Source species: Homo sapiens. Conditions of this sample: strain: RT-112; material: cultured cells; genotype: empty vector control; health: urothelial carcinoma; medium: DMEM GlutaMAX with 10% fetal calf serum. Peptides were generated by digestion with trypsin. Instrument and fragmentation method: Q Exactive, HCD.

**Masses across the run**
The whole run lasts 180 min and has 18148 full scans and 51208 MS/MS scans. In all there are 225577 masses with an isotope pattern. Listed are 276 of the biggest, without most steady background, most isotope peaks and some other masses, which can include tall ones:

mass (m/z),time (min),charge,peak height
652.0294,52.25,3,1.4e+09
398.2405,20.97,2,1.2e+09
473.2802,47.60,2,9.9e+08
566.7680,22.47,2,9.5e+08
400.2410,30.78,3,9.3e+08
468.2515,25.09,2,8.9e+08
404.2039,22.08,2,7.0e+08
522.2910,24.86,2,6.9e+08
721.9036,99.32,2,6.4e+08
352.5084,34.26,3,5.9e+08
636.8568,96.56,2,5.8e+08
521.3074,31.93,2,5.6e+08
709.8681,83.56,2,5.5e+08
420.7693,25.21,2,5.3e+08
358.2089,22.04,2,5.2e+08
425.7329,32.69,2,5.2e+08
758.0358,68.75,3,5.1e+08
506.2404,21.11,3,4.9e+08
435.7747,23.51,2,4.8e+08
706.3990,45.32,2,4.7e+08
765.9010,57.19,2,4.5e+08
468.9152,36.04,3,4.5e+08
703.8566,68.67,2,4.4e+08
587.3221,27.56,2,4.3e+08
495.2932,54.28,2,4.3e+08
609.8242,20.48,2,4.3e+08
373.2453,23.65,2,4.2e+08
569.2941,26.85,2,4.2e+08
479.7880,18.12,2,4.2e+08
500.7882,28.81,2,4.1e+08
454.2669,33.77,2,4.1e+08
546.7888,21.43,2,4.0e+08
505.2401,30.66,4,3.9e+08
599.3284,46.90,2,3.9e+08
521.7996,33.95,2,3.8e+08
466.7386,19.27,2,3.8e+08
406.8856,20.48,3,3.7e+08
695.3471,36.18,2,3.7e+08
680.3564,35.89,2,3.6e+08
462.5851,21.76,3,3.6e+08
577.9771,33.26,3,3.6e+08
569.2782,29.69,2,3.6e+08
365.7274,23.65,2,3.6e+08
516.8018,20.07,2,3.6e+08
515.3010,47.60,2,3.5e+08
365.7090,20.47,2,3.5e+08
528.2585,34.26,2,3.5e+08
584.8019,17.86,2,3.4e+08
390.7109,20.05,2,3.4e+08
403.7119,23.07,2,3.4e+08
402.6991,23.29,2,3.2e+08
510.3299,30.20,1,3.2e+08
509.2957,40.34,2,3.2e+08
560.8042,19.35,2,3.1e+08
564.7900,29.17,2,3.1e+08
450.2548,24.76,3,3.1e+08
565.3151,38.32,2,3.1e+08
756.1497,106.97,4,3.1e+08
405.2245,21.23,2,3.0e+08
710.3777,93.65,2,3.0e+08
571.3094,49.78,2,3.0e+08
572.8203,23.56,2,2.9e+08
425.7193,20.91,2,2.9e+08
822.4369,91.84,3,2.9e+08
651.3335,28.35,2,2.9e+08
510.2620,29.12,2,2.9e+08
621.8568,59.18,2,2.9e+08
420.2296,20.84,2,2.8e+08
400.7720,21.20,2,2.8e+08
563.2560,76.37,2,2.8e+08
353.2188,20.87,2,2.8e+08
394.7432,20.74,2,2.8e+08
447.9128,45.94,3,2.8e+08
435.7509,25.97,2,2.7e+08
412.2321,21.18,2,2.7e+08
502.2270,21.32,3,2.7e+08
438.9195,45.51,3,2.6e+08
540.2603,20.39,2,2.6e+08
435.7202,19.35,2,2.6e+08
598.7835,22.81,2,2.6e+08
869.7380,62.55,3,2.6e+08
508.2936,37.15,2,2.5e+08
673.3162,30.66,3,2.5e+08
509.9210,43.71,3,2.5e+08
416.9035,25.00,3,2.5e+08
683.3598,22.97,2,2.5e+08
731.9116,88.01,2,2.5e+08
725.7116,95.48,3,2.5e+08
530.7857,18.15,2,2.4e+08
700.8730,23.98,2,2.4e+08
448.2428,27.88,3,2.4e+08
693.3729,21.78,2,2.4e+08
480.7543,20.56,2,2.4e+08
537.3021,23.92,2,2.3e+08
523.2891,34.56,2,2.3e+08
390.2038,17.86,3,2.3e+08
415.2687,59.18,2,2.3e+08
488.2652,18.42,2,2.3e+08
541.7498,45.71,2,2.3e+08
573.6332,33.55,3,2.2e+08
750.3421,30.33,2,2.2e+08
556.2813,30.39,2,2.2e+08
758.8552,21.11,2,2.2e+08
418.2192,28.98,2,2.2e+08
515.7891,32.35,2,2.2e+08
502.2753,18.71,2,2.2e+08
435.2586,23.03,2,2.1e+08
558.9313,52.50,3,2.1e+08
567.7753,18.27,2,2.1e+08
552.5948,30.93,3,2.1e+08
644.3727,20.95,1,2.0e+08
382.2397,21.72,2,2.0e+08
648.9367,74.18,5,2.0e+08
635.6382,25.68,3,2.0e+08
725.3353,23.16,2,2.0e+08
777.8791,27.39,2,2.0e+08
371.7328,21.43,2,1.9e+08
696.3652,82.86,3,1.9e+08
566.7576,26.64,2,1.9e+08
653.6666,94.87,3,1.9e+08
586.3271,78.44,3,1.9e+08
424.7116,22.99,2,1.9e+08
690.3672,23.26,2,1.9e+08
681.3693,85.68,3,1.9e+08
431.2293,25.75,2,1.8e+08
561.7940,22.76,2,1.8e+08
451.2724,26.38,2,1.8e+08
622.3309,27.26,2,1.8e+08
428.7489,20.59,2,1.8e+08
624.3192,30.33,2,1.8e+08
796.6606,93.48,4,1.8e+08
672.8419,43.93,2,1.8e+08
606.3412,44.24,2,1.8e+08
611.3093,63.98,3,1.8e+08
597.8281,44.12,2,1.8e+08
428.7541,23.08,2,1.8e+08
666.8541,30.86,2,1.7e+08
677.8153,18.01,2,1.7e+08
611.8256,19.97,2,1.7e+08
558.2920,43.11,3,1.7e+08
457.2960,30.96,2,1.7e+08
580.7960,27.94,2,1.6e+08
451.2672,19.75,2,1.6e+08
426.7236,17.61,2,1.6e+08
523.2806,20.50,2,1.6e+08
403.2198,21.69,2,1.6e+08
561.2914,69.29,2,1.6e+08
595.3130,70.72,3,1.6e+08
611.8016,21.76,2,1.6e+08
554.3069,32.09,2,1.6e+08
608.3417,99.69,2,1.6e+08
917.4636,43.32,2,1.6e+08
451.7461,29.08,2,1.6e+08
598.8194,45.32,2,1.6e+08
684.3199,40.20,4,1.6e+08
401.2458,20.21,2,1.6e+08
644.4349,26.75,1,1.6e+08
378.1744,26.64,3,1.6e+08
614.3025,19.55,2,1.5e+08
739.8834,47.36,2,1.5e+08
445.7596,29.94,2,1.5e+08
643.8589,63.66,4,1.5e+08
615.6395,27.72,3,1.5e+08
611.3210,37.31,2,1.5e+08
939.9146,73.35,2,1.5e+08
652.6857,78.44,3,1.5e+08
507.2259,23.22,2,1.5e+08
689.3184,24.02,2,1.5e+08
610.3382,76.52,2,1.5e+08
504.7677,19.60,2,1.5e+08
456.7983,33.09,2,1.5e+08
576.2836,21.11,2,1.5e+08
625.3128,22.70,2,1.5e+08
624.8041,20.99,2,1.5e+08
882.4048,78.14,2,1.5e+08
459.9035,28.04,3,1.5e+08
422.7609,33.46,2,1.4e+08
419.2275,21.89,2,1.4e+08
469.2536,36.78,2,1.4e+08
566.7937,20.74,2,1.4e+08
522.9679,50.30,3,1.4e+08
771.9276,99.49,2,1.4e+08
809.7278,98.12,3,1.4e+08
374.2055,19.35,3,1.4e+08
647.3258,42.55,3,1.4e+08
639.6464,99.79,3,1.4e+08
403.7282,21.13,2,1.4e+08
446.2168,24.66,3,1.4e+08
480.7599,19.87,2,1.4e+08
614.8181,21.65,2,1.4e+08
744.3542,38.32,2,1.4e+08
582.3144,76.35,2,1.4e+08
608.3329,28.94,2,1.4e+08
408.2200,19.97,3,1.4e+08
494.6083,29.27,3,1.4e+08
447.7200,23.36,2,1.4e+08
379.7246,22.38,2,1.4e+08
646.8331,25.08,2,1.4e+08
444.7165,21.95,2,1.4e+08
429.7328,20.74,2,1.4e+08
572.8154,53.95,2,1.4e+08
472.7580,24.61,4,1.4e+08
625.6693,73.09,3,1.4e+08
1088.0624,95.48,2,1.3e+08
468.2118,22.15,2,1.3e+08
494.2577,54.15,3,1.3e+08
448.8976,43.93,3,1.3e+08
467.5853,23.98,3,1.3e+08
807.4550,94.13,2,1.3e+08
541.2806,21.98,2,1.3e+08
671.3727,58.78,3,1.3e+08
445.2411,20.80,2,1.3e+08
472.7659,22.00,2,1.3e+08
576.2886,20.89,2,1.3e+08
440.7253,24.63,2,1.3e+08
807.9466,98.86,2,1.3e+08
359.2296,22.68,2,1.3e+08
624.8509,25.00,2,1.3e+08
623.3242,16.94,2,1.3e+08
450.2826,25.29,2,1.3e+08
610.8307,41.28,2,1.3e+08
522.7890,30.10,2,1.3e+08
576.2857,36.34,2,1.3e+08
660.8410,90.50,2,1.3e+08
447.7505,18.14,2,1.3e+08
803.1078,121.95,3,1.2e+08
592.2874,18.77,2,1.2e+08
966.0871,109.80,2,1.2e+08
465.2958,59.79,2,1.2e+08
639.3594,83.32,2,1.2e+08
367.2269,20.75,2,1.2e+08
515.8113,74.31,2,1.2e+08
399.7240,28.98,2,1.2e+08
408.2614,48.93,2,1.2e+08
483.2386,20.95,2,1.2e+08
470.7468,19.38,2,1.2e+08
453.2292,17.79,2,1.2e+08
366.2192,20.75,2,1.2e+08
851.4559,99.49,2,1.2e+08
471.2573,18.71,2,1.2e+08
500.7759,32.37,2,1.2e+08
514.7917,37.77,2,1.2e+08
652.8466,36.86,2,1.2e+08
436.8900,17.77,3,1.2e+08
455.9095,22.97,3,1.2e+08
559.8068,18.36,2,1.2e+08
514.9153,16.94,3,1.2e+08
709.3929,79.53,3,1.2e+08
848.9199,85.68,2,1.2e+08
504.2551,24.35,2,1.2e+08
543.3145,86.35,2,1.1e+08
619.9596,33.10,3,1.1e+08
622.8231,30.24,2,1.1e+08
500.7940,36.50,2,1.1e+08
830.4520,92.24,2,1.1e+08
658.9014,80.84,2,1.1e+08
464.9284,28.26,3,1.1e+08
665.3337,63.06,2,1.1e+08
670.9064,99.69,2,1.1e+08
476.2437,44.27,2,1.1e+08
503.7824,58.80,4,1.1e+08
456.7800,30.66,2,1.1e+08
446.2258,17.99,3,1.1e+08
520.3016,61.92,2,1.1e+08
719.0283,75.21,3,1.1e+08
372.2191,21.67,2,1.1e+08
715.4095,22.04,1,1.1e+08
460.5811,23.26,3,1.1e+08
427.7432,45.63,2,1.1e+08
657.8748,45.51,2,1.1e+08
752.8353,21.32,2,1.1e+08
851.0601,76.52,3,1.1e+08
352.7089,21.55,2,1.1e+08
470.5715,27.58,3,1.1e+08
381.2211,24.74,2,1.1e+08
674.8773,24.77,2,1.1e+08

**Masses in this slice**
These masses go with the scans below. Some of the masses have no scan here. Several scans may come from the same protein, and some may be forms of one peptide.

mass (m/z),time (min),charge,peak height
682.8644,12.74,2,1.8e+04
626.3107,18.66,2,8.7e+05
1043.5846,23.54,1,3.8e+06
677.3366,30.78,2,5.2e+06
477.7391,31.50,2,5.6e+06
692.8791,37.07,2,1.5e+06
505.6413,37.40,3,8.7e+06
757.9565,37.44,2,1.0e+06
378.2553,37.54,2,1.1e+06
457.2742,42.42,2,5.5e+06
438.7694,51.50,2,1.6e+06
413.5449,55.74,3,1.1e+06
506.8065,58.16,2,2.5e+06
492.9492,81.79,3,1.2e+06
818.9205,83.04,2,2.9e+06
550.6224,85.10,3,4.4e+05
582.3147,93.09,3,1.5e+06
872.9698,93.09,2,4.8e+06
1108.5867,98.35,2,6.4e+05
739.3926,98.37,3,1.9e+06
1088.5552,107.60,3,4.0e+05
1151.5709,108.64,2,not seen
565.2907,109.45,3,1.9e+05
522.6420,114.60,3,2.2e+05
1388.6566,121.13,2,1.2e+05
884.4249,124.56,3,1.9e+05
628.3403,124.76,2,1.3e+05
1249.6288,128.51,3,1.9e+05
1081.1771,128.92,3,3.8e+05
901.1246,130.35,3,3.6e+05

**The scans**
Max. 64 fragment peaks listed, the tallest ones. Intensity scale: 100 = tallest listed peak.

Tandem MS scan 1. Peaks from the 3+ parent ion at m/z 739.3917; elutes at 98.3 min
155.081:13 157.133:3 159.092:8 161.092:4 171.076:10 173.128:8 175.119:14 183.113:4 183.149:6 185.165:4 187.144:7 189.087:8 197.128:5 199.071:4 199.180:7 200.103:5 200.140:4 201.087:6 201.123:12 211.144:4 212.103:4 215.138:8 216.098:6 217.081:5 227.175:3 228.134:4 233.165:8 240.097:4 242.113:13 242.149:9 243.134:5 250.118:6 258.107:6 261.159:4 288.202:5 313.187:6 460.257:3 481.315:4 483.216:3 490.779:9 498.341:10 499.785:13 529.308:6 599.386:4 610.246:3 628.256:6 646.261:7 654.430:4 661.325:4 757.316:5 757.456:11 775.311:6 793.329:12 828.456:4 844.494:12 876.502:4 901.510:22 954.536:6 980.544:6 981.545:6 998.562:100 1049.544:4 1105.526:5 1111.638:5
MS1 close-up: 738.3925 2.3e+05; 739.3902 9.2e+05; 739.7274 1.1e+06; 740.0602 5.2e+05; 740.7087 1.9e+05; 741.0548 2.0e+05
Matched peaks:
  175.12 y1 +R
  288.20 y2 +L
  498.34 y4 +PL
  599.39 y5 +T
  757.46 y7 +GT
  844.49 y8 +S
  901.51 y9 +G
  998.56 y10 +P
  499.79 y10(2+)
  1111.64 y11 +L
  189.09 b2 +ST
  646.26 b7
  793.33 b8 +F
  481.32 y4-17
  980.54 y10-18
  490.78 y10-18(2+)
  171.08 b2-18
  242.11 b3-18
  628.26 b7-18
  161.09 a2
  155.08 internal PG
  183.15 internal LP-28
  199.18 internal LL-28
  200.10 internal QA
  201.09 internal AE
  211.14 internal LP
  227.18 internal LL
  233.17 internal FI-28
  240.10 internal AEG-18
  242.15 internal IQ
  258.11 internal AEG
  261.16 internal FI
  313.19 internal IQA
  460.26 internal AFIQ
  981.55 y10-18 M+1
Sequence: STAEGEAFIQALPGSGTTPLLR - near certain

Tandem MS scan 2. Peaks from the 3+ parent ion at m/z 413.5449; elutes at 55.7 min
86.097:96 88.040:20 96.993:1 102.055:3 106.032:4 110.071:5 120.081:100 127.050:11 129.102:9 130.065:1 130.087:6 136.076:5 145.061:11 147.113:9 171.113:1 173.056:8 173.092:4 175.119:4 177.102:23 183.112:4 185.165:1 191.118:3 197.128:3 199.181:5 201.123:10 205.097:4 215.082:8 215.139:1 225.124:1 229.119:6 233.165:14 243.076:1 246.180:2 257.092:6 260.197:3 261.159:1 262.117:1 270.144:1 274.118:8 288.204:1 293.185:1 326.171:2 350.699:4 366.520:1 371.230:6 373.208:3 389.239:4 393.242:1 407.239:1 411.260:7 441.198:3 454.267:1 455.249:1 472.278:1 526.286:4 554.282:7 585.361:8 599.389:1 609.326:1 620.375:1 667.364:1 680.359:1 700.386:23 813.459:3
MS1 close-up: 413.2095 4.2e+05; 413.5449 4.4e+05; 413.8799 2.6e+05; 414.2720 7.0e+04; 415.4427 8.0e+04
Matched peaks:
  145.06 b2 +SG
  371.23 b4 +IL
  472.28 b5 +T
  585.36 b6 +L
  700.39 b7 +D
  127.05 b2-18
  454.27 b5-18
  86.10 immonium L/I
  88.04 immonium D
  136.08 immonium Y
Sequence: SGILTLDKDYN - likely

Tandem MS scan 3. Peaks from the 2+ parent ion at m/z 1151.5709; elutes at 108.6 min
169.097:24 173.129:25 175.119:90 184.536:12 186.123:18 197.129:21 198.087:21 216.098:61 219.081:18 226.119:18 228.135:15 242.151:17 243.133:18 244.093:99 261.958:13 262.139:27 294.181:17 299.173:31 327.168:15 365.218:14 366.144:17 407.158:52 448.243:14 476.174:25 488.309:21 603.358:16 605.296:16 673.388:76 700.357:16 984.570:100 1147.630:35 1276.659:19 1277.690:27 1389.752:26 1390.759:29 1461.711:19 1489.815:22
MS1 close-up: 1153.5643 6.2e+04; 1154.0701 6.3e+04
Matched peaks:
  262.14 y2 +DK
  488.31 y4 +LI
  673.39 y6 +GQ
  984.57 y9 +PTI
  1147.63 y10 +Y
  1276.66 y11 +E
  1389.75 y12 +L
  244.09 b2 +NE
  407.16 b3 +Y
  476.17 b4-18
  216.10 a2
  219.08 internal SM
  242.15 internal QL
  243.13 internal LE
  299.17 internal IGQ
  1390.76 y12 M+1
Sequence: NEYSMSTVLEYPTIGQLIDK isolated at M+1 - very likely

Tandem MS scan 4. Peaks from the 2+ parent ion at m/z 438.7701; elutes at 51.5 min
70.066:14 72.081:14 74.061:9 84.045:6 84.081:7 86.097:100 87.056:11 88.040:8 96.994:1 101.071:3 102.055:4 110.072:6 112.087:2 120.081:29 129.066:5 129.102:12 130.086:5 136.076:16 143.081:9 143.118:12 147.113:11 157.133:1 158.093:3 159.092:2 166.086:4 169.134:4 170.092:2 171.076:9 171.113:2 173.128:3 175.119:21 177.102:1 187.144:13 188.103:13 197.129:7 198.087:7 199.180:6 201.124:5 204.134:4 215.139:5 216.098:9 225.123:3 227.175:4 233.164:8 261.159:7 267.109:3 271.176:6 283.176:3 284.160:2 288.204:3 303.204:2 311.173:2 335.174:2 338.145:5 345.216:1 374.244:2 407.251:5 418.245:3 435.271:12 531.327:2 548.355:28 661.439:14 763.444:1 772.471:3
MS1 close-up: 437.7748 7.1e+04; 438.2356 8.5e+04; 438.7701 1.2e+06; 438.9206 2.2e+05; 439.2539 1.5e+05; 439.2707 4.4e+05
Matched peaks:
  175.12 y1 +R
  288.20 y2 +L
  435.27 y3 +F
  548.36 y4 +L
  661.44 y5 +I
  216.10 b2 +NT
  158.09 y1-17
  271.18 y2-17
  418.25 y3-17
  531.33 y4-17
  198.09 b2-18
  311.17 b3-18
  87.06 a1
  188.10 a2
  187.14 internal TI-28
  197.13 internal TI-18
  199.18 internal IL-28
  215.14 internal TI
  227.18 internal IL
  233.16 internal LF-28
  261.16 internal LF
  374.24 internal ILF
  74.06 immonium T
  86.10 immonium L/I
  112.09 immonium R-17
  120.08 immonium F
Sequence: NTILFLR - very likely

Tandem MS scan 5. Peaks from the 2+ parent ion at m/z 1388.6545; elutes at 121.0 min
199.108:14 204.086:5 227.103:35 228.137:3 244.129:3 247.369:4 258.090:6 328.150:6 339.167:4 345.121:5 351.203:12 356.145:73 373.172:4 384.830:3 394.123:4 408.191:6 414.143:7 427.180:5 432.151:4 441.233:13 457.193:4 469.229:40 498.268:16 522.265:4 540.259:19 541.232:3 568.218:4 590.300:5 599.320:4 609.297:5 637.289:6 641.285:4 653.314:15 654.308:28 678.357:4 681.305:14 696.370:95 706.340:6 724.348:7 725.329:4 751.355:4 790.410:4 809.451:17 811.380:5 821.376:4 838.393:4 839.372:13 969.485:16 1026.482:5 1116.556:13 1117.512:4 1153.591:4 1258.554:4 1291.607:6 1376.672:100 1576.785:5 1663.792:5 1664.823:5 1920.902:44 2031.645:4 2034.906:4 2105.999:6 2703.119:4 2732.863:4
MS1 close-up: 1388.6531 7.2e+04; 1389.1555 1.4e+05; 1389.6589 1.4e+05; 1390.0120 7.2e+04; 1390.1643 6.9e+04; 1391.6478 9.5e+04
Matched peaks:
  351.20 y3 +GFK
  498.27 y4 +F
  599.32 y5 +T
  696.37 y6 +P
  809.45 y7 +L
  969.49 y8 +C[Carbamidomethyl]
  1116.56 y9 +F
  1376.67 y11 +PY
  1576.79 y13 +SI
  1920.90 y16 +PC[Carbamidomethyl]S
  2106.00 y18 +AN
  678.36 y6-18
  653.31 b6-18
  724.35 b7-18
  838.39 b8-18
  839.37 b8-17
  199.11 internal TP
  227.10 internal PE
  258.09 internal PC[Carbamidomethyl]
  328.15 internal TPE
  345.12 internal PC[Carbamidomethyl]S
  356.15 internal PEE
  408.19 internal PYF
  432.15 internal PC[Carbamidomethyl]SS
  457.19 internal TPEE
  469.23 internal PEEI
  568.22 internal PYFC[Carbamidomethyl]
  654.31 internal PEEIAN
  681.31 internal PYFC[Carbamidomethyl]L
Sequence: TTPEEIANPC[Carbamidomethyl]SSIPYFC[Carbamidomethyl]LPTFGFK - near certain

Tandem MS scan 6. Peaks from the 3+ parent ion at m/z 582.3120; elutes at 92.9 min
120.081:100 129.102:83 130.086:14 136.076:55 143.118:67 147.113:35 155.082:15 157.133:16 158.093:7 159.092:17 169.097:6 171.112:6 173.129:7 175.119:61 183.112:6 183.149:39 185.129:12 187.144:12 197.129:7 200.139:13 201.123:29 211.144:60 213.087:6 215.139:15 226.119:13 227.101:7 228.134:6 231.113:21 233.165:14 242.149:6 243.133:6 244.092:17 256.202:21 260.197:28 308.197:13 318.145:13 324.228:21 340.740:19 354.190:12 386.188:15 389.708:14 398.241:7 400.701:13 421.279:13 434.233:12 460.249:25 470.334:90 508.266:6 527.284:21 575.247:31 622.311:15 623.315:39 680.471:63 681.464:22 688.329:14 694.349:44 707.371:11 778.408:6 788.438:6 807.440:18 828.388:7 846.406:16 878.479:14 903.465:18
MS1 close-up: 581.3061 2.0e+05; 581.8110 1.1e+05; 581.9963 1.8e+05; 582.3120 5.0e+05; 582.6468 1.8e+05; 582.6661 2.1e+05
Matched peaks:
  175.12 y1 +R
  460.25 y4 +GLD
  623.32 y5 +Y
  694.35 y6 +A
  807.44 y7 +I
  878.48 y8 +A
  171.11 b1 +[Carbamidomethyl]-I
  398.24 b3 +IN
  527.28 b4 +E
  158.09 y1-17
  707.37 b6-18
  778.41 b7-18
  143.12 a1
  256.20 a2
  136.08 immonium Y
Sequence: [Carbamidomethyl]-IINEPTAAAIAYGLDR - very likely

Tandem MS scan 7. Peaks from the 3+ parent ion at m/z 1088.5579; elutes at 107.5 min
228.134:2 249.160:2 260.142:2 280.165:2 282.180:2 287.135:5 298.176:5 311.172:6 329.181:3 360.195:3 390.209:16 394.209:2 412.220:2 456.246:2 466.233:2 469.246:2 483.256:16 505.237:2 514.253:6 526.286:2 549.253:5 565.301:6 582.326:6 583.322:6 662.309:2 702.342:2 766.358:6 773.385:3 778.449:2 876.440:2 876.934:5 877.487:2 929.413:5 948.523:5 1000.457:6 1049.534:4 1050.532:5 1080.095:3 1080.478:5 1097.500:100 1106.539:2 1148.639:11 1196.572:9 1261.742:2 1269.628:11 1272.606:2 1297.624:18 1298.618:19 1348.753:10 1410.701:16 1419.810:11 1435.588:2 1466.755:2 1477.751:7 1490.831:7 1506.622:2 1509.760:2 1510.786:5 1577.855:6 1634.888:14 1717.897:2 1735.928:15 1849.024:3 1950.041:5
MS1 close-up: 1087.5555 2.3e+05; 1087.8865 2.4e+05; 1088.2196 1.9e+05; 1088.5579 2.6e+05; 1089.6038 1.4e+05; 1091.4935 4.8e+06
Matched peaks:
  390.21 y3 +SQR
  505.24 y4 +D
  766.36 y6 +FN
  929.41 y7 +Y
  1000.46 y8 +A
  1097.50 y9 +P
  549.25 y9(2+)
  1196.57 y10 +V
  1297.62 y11 +T
  1410.70 y12 +I
  1509.76 y13 +V
  1717.90 y15 +HA
  260.14 b2 +MK
  1080.48 y9-17
  1950.04 b18-17
  280.17 internal TVP-18
  298.18 internal TVP
  1298.62 y11 M+1
Sequence: MKETAEAYLGQPVKHAVITVPAYFNDSQR - very likely

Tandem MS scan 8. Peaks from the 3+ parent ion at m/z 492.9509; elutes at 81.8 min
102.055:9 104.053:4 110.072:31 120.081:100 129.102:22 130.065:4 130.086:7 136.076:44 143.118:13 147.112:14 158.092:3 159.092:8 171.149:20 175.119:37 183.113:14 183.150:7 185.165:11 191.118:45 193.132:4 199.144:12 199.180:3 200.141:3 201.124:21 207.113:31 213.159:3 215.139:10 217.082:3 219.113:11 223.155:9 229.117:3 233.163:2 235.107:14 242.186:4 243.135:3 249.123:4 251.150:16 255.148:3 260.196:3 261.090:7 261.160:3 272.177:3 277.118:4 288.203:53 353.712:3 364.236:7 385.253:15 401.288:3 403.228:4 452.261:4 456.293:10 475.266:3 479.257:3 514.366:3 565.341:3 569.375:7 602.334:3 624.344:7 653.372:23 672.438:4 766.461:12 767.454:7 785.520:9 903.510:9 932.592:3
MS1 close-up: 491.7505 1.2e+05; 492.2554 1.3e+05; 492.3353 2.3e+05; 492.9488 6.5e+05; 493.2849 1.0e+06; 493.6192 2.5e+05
Matched peaks:
  175.12 y1 +R
  288.20 y2 +L
  403.23 y3 +D
  653.37 y5 +HL
  766.46 y6 +L
  903.51 y7 +H
  452.26 y7(2+)
  565.34 y9(2+) +LL
  219.11 b2 +AF
  158.09 y1-17
  191.12 a2
  201.12 internal LD-28
  215.14 internal EL-28
  223.16 internal LH-28
  229.12 internal LD
  243.14 internal EL
  249.12 internal FE-28
  251.15 internal LH
  277.12 internal FE
  364.24 internal LLH
  102.06 immonium E
  110.07 immonium H
  120.08 immonium F
Sequence: AFELLHLHLDLR - near certain

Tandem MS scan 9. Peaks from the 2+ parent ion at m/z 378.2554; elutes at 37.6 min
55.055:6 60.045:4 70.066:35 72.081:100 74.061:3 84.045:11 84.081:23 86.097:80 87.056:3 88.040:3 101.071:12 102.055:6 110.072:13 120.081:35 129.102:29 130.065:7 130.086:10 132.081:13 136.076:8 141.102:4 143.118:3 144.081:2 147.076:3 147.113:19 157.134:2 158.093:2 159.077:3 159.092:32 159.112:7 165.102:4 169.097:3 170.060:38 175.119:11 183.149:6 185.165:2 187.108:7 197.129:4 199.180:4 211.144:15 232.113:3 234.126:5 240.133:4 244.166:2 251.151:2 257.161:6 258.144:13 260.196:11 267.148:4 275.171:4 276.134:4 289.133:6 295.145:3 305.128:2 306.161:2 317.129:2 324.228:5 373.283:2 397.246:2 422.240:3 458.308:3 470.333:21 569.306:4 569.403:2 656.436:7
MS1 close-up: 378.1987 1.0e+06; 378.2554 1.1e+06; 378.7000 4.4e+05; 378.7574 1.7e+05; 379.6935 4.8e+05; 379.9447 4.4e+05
Matched peaks:
  147.11 y1 +K
  260.20 y2 +L
  373.28 y3 +L
  470.33 y4 +P
  569.40 y5 +V
  656.44 y6 +S
  187.11 b2 +VS
  129.10 y1-18
  130.09 y1-17
  169.10 b2-18
  159.11 a2
  183.15 internal PL-28
  197.13 internal VP
  211.14 internal PL
  324.23 internal PLL
  397.25 internal SVPL
  60.05 immonium S
  70.07 immonium P
  72.08 immonium V
  84.08 immonium K-17
  86.10 immonium L/I
Sequence: VSVPLLK - near certain

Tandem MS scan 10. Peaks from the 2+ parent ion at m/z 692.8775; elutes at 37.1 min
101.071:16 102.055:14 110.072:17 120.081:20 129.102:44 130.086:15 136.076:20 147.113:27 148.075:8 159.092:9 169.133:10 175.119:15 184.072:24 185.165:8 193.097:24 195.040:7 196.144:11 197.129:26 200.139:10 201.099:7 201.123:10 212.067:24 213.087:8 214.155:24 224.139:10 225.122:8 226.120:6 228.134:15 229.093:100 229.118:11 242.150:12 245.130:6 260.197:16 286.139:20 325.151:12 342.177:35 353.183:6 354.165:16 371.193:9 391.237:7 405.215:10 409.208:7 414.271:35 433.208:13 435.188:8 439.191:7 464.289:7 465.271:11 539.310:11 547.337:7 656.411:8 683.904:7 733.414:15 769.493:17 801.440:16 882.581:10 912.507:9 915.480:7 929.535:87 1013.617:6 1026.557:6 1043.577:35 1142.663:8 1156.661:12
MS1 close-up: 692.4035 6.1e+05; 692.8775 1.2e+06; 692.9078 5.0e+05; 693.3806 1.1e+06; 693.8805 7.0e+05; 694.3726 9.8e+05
Matched peaks:
  147.11 y1 +K
  391.24 y3 +PF
  547.34 y4 +R
  733.41 y5 +W
  929.54 y7 +PV
  465.27 y7(2+)
  1043.58 y8 +N
  1156.66 y9 +L
  229.09 b2 +NN
  342.18 b3 +L
  129.10 y1-18
  130.09 y1-17
  912.51 y7-17
  1026.56 y8-17
  212.07 b2-17
  325.15 b3-17
  439.19 b4-17
  201.10 a2
  169.13 internal PV-28
  197.13 internal PV
  200.14 internal NL-28
  228.13 internal NL
  245.13 internal PF
  539.31 internal PVWR
  120.08 immonium F
  159.09 immonium W
Sequence: NNLNPVWRPFK - near certain

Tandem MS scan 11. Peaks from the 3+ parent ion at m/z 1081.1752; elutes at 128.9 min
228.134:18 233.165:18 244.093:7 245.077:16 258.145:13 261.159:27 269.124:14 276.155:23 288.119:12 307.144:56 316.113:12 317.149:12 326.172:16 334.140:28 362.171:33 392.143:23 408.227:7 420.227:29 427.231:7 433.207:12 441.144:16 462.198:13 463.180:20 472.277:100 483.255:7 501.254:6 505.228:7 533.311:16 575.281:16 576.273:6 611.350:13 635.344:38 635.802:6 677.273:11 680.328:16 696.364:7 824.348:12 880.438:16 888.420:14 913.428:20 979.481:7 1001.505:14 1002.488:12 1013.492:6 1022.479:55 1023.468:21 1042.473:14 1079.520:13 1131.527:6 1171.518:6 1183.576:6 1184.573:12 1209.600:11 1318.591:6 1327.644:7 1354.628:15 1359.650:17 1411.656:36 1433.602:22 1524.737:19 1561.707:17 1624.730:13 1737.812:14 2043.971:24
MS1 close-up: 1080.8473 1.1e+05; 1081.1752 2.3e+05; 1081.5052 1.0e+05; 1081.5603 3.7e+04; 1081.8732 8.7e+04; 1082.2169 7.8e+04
Matched peaks: none
Sequence: not identified

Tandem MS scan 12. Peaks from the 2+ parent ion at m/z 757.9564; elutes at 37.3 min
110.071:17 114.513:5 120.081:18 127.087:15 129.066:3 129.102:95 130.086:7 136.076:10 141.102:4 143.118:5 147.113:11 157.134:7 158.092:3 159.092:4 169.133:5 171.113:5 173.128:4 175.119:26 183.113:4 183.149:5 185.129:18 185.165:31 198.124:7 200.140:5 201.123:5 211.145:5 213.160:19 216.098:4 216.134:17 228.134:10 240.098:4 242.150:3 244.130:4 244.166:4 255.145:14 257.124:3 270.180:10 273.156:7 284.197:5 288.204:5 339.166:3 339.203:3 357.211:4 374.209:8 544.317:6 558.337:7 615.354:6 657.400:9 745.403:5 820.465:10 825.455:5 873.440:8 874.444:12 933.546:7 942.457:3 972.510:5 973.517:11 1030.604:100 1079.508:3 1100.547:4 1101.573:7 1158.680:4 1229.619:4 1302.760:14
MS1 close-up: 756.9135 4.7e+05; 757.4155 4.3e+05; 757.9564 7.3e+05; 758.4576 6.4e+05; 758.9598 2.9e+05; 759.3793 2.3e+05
Matched peaks:
  175.12 y1 +R
  374.21 y3 +AQ
  558.34 y5 +AL
  657.40 y6 +V
  820.47 y7 +Y
  933.55 y8 +L
  1030.60 y9 +P
  1158.68 y10 +K
  1302.76 y12 +GS
  213.16 b2 +IV
  270.18 b3 +G
  357.21 b4 +S
  158.09 y1-17
  339.20 b4-18
  185.17 a2
  244.13 internal VGS
  255.15 internal GSK-18
  273.16 internal GSK
  136.08 immonium Y
Sequence: IVGSKPLYVALAQR - near certain
Likely also present: LAVQQVEEAQQLR (2+), giving b2 185.13, b3 284.20, y2 288.20, y4 544.32, y5 615.35, y7 873.44, y8 972.51

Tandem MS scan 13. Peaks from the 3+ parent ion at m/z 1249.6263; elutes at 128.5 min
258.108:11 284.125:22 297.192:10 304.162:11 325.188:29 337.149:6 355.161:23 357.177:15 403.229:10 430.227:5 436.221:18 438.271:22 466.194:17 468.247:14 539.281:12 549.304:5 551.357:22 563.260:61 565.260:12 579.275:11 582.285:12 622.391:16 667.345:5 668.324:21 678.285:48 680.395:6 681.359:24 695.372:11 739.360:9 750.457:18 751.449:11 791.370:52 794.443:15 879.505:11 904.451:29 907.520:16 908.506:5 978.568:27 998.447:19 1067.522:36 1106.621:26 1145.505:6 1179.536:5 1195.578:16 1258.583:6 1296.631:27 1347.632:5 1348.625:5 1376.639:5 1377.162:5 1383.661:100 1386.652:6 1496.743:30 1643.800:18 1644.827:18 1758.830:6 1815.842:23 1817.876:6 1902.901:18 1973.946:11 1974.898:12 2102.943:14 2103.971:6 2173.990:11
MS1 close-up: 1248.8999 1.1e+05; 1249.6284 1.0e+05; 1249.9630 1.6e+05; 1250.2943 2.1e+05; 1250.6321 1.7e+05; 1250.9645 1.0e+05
Matched peaks:
  304.16 y2 +ER
  403.23 y3 +V
  563.26 y4 +C[Carbamidomethyl]
  678.29 y5 +D
  791.37 y6 +L
  904.45 y7 +I
  1067.52 y8 +Y
  1195.58 y9 +Q
  1296.63 y10 +T
  1383.66 y11 +S
  1496.74 y12 +I
  1643.80 y13 +F
  1758.83 y14 +D
  1815.84 y15 +G
  1902.90 y16 +S
  1973.95 y17 +A
  2102.94 y18 +E
  2173.99 y19 +A
  357.18 b3 +VQE
  582.29 b6 +PGA
  681.36 b7 +V
  794.44 b8 +L
  907.52 b9 +L
  978.57 b10 +A
  1106.62 b11 +Q
  1376.64 y25-17(2+)
  436.22 b4-18
  565.26 b6-17
  258.11 internal QE
  284.13 internal EPG
  325.19 internal PGAV
  337.15 internal QEP-18
  355.16 internal QEP
  430.23 internal ISTQ
  438.27 internal PGAVL
  468.25 internal PGEAL
  539.28 internal PGEALA
  551.36 internal PGAVLL
Sequence: VQEPGAVLLAQPGEALAEASGDFISTQYILDC[Carbamidomethyl]VER - near certain

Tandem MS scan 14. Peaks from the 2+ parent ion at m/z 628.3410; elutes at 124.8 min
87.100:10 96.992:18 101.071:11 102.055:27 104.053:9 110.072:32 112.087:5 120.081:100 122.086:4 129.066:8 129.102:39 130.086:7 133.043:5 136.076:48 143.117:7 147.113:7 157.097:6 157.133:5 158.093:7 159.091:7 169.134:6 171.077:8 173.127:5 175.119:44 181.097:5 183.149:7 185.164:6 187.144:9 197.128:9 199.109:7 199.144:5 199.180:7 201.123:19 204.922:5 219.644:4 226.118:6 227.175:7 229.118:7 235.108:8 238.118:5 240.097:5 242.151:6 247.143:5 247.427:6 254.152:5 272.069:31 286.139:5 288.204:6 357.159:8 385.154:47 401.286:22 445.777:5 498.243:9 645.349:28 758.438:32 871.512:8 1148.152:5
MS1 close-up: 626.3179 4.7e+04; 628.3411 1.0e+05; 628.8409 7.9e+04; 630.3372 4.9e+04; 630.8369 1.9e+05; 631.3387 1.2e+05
Matched peaks:
  175.12 y1 +R
  288.20 y2 +I
  401.29 y3 +L
  645.35 y5 +ED
  758.44 y6 +L
  871.51 y7 +L
  272.07 b2 +[Gln->pyro-Glu]-QC[Carbamidomethyl]
  385.15 b3 +L
  498.24 b4 +L
  158.09 y1-17
  357.16 a3
  101.07 immonium Q
  102.06 immonium E
  112.09 immonium R-17
  133.04 immonium C(cam)
Sequence: [Gln->pyro-Glu]-QC[Carbamidomethyl]LLLEDLIR - near certain

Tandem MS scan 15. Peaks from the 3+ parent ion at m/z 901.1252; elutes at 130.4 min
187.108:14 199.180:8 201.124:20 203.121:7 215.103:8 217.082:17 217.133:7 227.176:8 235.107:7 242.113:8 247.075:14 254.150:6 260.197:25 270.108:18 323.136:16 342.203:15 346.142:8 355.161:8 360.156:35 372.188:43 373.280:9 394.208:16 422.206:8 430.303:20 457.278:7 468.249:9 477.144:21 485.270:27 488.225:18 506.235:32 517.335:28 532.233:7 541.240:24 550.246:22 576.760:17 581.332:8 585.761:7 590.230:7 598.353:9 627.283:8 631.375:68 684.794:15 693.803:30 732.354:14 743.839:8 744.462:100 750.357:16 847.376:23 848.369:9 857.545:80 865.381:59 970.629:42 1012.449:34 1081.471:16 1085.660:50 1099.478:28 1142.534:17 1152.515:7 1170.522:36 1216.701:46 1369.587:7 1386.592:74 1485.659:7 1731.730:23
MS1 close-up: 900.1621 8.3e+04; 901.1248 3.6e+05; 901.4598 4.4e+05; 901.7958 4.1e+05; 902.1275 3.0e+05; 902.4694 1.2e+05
Matched peaks:
  260.20 y2 +IK
  373.28 y3 +L
  430.30 y4 +G
  517.34 y5 +S
  631.38 y6 +N
  744.46 y7 +I
  857.55 y8 +I
  970.63 y9 +I
  1085.66 y10 +D
  1216.70 y11 +M
  506.24 b4
  750.36 b6 +PF
  865.38 b7 +D
  1012.45 b8 +F
  1099.48 b9 +S
  550.25 b9(2+)
  1170.52 b10 +A
  585.76 b10(2+)
  1386.59 b12 +TD
  693.80 b12(2+)
  1485.66 b13 +V
  1731.73 b15 +MD
  488.23 b4-18
  732.35 b6-18
  847.38 b7-18
  1081.47 b9-18
  541.24 b9-18(2+)
  1152.52 b10-18
  576.76 b10-18(2+)
  627.28 b11-18(2+)
  684.79 b12-18(2+)
  187.11 internal DV-28
  199.18 internal II-28
  215.10 internal DV
  217.08 internal TD
  227.18 internal II
  235.11 internal FS
  247.08 internal MD
  342.20 internal DII
  346.14 internal DVM
  360.16 internal PFD
  372.19 internal INSG
Sequence: EGYRPFDFSATDVMDIIINSGLIK - near certain

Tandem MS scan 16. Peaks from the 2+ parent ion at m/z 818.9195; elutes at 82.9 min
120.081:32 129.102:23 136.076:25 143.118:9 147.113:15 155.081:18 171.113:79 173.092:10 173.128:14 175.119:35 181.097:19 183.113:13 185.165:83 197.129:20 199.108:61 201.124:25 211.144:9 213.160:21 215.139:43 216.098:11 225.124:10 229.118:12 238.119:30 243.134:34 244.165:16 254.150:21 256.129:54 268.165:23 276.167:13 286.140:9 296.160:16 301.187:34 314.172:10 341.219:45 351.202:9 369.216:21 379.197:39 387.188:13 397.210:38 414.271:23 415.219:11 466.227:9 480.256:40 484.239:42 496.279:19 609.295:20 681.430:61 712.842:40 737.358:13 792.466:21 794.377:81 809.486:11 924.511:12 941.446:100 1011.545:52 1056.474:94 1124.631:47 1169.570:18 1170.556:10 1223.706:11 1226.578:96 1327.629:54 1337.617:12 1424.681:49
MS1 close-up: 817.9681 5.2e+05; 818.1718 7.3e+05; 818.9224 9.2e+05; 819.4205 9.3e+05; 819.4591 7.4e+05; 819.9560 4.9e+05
Matched peaks:
  175.12 y1 +R
  276.17 y2 +T
  480.26 y4 +GF
  609.30 y5 +E
  737.36 y6 +Q
  794.38 y7 +G
  941.45 y8 +F
  1056.47 y9 +D
  1226.58 y11 +GL
  1327.63 y12 +T
  1424.68 y13 +P
  712.84 y13(2+)
  213.16 b2 +LV
  185.17 a2
  143.12 internal GL-28
  171.11 internal GL
  181.10 internal PT-18
  197.13 internal VP
  199.11 internal PT
  201.12 internal LD-28
  229.12 internal LD
  238.12 internal PTG-18
  256.13 internal PTG
  286.14 internal GLD
  369.22 internal PTGL
  387.19 internal TGLD
  484.24 internal PTGLD
  120.08 immonium F
Sequence: LVPTGLDFGQEGFTR - near certain
Likely also present: ELATVLSDQPGLLGPK (2+), giving y1 147.11, b2 243.13, y2 244.17, y3 301.19, b3 314.17, y4 414.27, b4 415.22, y7 681.43, y8 809.49, y9 924.51, y10 1011.55, y11 1124.63, y12 1223.71

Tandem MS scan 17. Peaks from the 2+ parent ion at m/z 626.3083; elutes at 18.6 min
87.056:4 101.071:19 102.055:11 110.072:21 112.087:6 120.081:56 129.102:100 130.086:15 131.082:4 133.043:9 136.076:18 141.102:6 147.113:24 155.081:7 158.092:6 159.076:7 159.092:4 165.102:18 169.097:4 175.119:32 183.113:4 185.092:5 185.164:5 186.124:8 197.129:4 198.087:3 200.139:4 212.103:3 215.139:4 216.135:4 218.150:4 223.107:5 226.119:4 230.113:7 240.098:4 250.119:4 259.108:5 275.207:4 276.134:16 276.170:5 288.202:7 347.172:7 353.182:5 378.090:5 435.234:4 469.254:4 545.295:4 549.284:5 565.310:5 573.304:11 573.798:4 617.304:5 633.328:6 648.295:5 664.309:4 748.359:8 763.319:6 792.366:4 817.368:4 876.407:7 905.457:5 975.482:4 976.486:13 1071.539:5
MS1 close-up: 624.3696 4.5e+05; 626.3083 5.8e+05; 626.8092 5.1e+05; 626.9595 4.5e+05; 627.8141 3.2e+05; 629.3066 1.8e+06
Matched peaks:
  147.11 y1 +K
  275.21 y2 +K
  435.23 y3 +C[Carbamidomethyl]
  549.28 y4 +N
  664.31 y5 +D
  792.37 y6 +Q
  905.46 y7 +L
  976.49 y8 +A
  276.13 b2 +FQ
  347.17 b3 +A
  129.10 y1-18
  130.09 y1-17
  259.11 b2-17
  617.30 prec-18(2+)
  87.06 immonium N
  101.07 immonium Q
  120.08 immonium F
  133.04 immonium C(cam)
Sequence: FQALQDNC[Carbamidomethyl]KK - very likely

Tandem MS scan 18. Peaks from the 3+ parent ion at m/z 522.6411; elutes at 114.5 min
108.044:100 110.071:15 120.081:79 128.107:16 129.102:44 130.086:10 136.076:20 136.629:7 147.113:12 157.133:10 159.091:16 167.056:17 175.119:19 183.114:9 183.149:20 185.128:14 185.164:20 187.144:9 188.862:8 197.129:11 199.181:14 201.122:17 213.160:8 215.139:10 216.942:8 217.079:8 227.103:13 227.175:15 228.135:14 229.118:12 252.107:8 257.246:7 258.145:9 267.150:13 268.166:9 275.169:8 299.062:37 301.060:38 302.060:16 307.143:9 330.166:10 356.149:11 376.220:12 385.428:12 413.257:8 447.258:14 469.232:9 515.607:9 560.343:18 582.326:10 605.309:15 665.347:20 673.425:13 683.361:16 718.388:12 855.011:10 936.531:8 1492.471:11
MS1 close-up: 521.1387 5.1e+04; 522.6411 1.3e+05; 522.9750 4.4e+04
Matched peaks:
  147.11 y1 +K
  275.17 y2 +Q
  376.22 y3 +T
  447.26 y4 +A
  560.34 y5 +L
  673.43 y6 +I
  469.23 b4
  683.36 b6 +LT
  129.10 y1-18
  130.09 y1-17
  258.15 y2-17
  665.35 b6-18
  183.15 a2
Sequence: LPEELTPLILATQK - near certain

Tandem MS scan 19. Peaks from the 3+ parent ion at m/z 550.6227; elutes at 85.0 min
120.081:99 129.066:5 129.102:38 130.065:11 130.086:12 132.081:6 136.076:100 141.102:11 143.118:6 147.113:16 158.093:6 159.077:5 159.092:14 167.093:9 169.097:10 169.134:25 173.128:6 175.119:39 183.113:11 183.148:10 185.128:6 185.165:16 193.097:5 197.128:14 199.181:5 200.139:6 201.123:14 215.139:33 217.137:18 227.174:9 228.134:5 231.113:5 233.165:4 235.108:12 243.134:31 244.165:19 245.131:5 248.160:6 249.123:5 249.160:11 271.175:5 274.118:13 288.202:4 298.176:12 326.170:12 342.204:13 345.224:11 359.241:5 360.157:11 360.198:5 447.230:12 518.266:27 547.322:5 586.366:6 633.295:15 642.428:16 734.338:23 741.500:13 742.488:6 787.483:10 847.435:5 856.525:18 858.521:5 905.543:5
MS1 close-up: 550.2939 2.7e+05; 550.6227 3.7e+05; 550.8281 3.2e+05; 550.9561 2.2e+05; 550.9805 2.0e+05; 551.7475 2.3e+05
Matched peaks:
  175.12 y1 +R
  360.20 y3 +QG
  447.23 y4 +S
  518.27 y5 +A
  633.30 y6 +D
  734.34 y7 +T
  847.44 y8 +L
  243.13 b2 +LE
  342.20 b3 +V
  158.09 y1-17
  215.14 a2
  120.08 immonium F
Sequence: LEVINSFLTDASQGR - near certain

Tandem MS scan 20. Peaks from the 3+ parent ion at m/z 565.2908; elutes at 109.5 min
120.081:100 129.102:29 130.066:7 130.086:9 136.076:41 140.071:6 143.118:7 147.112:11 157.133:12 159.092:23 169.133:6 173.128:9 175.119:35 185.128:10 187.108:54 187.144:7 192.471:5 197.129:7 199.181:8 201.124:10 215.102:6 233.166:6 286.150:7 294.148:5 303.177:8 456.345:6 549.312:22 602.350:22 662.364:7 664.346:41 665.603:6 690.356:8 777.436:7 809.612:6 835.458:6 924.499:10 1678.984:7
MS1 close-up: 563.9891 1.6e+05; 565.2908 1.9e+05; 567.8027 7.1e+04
Matched peaks:
  175.12 y1 +R
  303.18 y2 +Q
  549.31 y4 +FV
  664.35 y5 +D
  777.44 y6 +I
  924.50 y7 +F
  215.10 b2 +DV
  286.15 y2-17
  187.11 a2
  120.08 immonium F
Sequence: DVAENAGLFIDFVQR - near certain

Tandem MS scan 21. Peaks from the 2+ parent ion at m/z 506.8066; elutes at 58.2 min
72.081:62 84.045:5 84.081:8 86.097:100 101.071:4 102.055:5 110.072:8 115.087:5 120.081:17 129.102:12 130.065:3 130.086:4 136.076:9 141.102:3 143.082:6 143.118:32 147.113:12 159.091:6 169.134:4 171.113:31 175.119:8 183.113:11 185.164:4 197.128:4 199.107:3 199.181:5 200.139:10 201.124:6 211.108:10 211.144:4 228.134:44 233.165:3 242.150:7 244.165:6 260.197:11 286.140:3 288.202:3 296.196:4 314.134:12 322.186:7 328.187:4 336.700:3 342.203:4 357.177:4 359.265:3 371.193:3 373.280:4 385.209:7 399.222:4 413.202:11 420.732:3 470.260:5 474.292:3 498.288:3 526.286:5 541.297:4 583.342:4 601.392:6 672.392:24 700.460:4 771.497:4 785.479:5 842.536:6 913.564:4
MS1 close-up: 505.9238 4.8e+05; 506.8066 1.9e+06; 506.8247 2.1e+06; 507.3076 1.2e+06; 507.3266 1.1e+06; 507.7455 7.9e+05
Matched peaks:
  147.11 y1 +K
  260.20 y2 +L
  359.27 y3 +V
  474.29 y4 +D
  672.39 y6 +PT
  336.70 y6(2+)
  785.48 y7 +I
  228.13 b2 +LN
  129.10 y1-18
  130.09 y1-17
  328.19 y6-17(2+)
  211.11 b2-17
  200.14 a2
  498.29 prec-17(2+)
  171.11 internal PT-28
  199.11 internal PT
  211.14 internal IP
  314.13 internal PTD
  413.20 internal PTDV
  526.29 internal PTDVL
  72.08 immonium V
  84.08 immonium K-17
  86.10 immonium L/I
Sequence: LNIPTDVLK - near certain

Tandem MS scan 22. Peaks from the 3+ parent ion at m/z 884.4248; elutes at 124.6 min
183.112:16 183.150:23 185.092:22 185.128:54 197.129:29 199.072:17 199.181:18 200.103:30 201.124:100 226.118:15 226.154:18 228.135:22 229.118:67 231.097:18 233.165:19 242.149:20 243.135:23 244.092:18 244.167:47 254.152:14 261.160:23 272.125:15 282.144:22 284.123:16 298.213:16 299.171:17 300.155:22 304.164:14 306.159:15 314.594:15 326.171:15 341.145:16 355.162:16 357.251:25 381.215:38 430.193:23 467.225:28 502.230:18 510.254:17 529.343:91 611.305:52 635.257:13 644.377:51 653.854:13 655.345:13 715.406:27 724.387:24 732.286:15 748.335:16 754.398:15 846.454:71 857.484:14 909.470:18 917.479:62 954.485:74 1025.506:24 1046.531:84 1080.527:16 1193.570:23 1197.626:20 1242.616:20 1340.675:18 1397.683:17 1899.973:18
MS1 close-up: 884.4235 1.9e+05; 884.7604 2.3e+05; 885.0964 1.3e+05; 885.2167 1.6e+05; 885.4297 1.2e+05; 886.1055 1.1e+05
Matched peaks:
  381.22 y3 +SFK
  510.25 y4 +E
  611.31 y5 +T
  306.16 y5(2+)
  724.39 y6 +I
  954.49 y8 +TE
  1025.51 y9 +A
  1340.68 y12 +VDT
  1397.68 y13 +G
  201.12 b2 +SI
  430.19 b4 +ND
  183.11 b2-18
  272.13 internal GVD
Sequence: SINDYNTWFLGVDTATEITESFK - very likely

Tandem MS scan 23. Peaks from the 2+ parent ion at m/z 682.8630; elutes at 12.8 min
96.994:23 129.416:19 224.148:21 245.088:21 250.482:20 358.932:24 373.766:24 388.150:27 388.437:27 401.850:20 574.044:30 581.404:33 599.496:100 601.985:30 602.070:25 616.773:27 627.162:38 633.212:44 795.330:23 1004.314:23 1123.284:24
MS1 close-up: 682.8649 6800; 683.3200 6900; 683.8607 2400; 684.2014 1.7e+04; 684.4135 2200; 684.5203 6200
Matched peaks:
  581.40 b5
Sequence: LRVVLFALC[Carbamidomethyl]C[Carbamidomethyl]N - toss-up

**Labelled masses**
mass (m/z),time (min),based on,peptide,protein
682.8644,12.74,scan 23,LRVVLFALC[Carbamidomethyl]C[Carbamidomethyl]N (only a guess),"POGZ, if the peptide is right"
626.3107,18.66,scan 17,FQALQDNC[Carbamidomethyl]KK,ASCC3
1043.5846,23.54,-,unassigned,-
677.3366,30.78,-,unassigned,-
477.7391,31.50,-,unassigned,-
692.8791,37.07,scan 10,NNLNPVWRPFK,CPNE3
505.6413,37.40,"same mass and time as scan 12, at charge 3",IVGSKPLYVALAQR,PABPC4
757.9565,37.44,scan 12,IVGSKPLYVALAQR,PABPC4
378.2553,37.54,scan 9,VSVPLLK,TBCD
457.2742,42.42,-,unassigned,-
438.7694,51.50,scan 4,NTILFLR,FAM91A1 (or a close relative)
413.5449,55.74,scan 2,SGILTLDKDYN (uncertain),"SBNO1, if the peptide is right"
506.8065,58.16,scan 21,LNIPTDVLK,ERAP2
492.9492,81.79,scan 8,AFELLHLHLDLR,RNPEP
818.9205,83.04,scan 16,LVPTGLDFGQEGFTR,NOP2
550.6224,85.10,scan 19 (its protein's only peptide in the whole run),LEVINSFLTDASQGR,LRATD2 (rests on one peptide)
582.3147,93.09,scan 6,[Carbamidomethyl]-IINEPTAAAIAYGLDR,HSPA1A (or a close relative)
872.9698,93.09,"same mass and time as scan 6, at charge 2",[Carbamidomethyl]-IINEPTAAAIAYGLDR,HSPA1A (or a close relative)
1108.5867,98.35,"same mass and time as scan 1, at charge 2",STAEGEAFIQALPGSGTTPLLR,PPL
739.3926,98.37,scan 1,STAEGEAFIQALPGSGTTPLLR,PPL
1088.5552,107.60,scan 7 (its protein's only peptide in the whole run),MKETAEAYLGQPVKHAVITVPAYFNDSQR,HSPA6 (rests on one peptide)
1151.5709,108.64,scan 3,NEYSMSTVLEYPTIGQLIDK isolated at M+1,ITGB6
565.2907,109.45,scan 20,DVAENAGLFIDFVQR,POGZ
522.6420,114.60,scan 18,LPEELTPLILATQK,ETFA
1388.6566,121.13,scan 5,TTPEEIANPC[Carbamidomethyl]SSIPYFC[Carbamidomethyl]LPTFGFK,ITGB6
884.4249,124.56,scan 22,SINDYNTWFLGVDTATEITESFK,VPS13C
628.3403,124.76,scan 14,[Gln->pyro-Glu]-QC[Carbamidomethyl]LLLEDLIR,MED12
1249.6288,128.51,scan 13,VQEPGAVLLAQPGEALAEASGDFISTQYILDC[Carbamidomethyl]VER,TERF2IP
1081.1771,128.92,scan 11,unassigned,-
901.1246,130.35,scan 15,EGYRPFDFSATDVMDIIINSGLIK,L2HGDH

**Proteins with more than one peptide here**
- Scans 3 and 5: 2 peptides of Integrin beta-6 (ITGB6, P18564). These scans cover residues 188-211 and 299-318 of its 788 residues.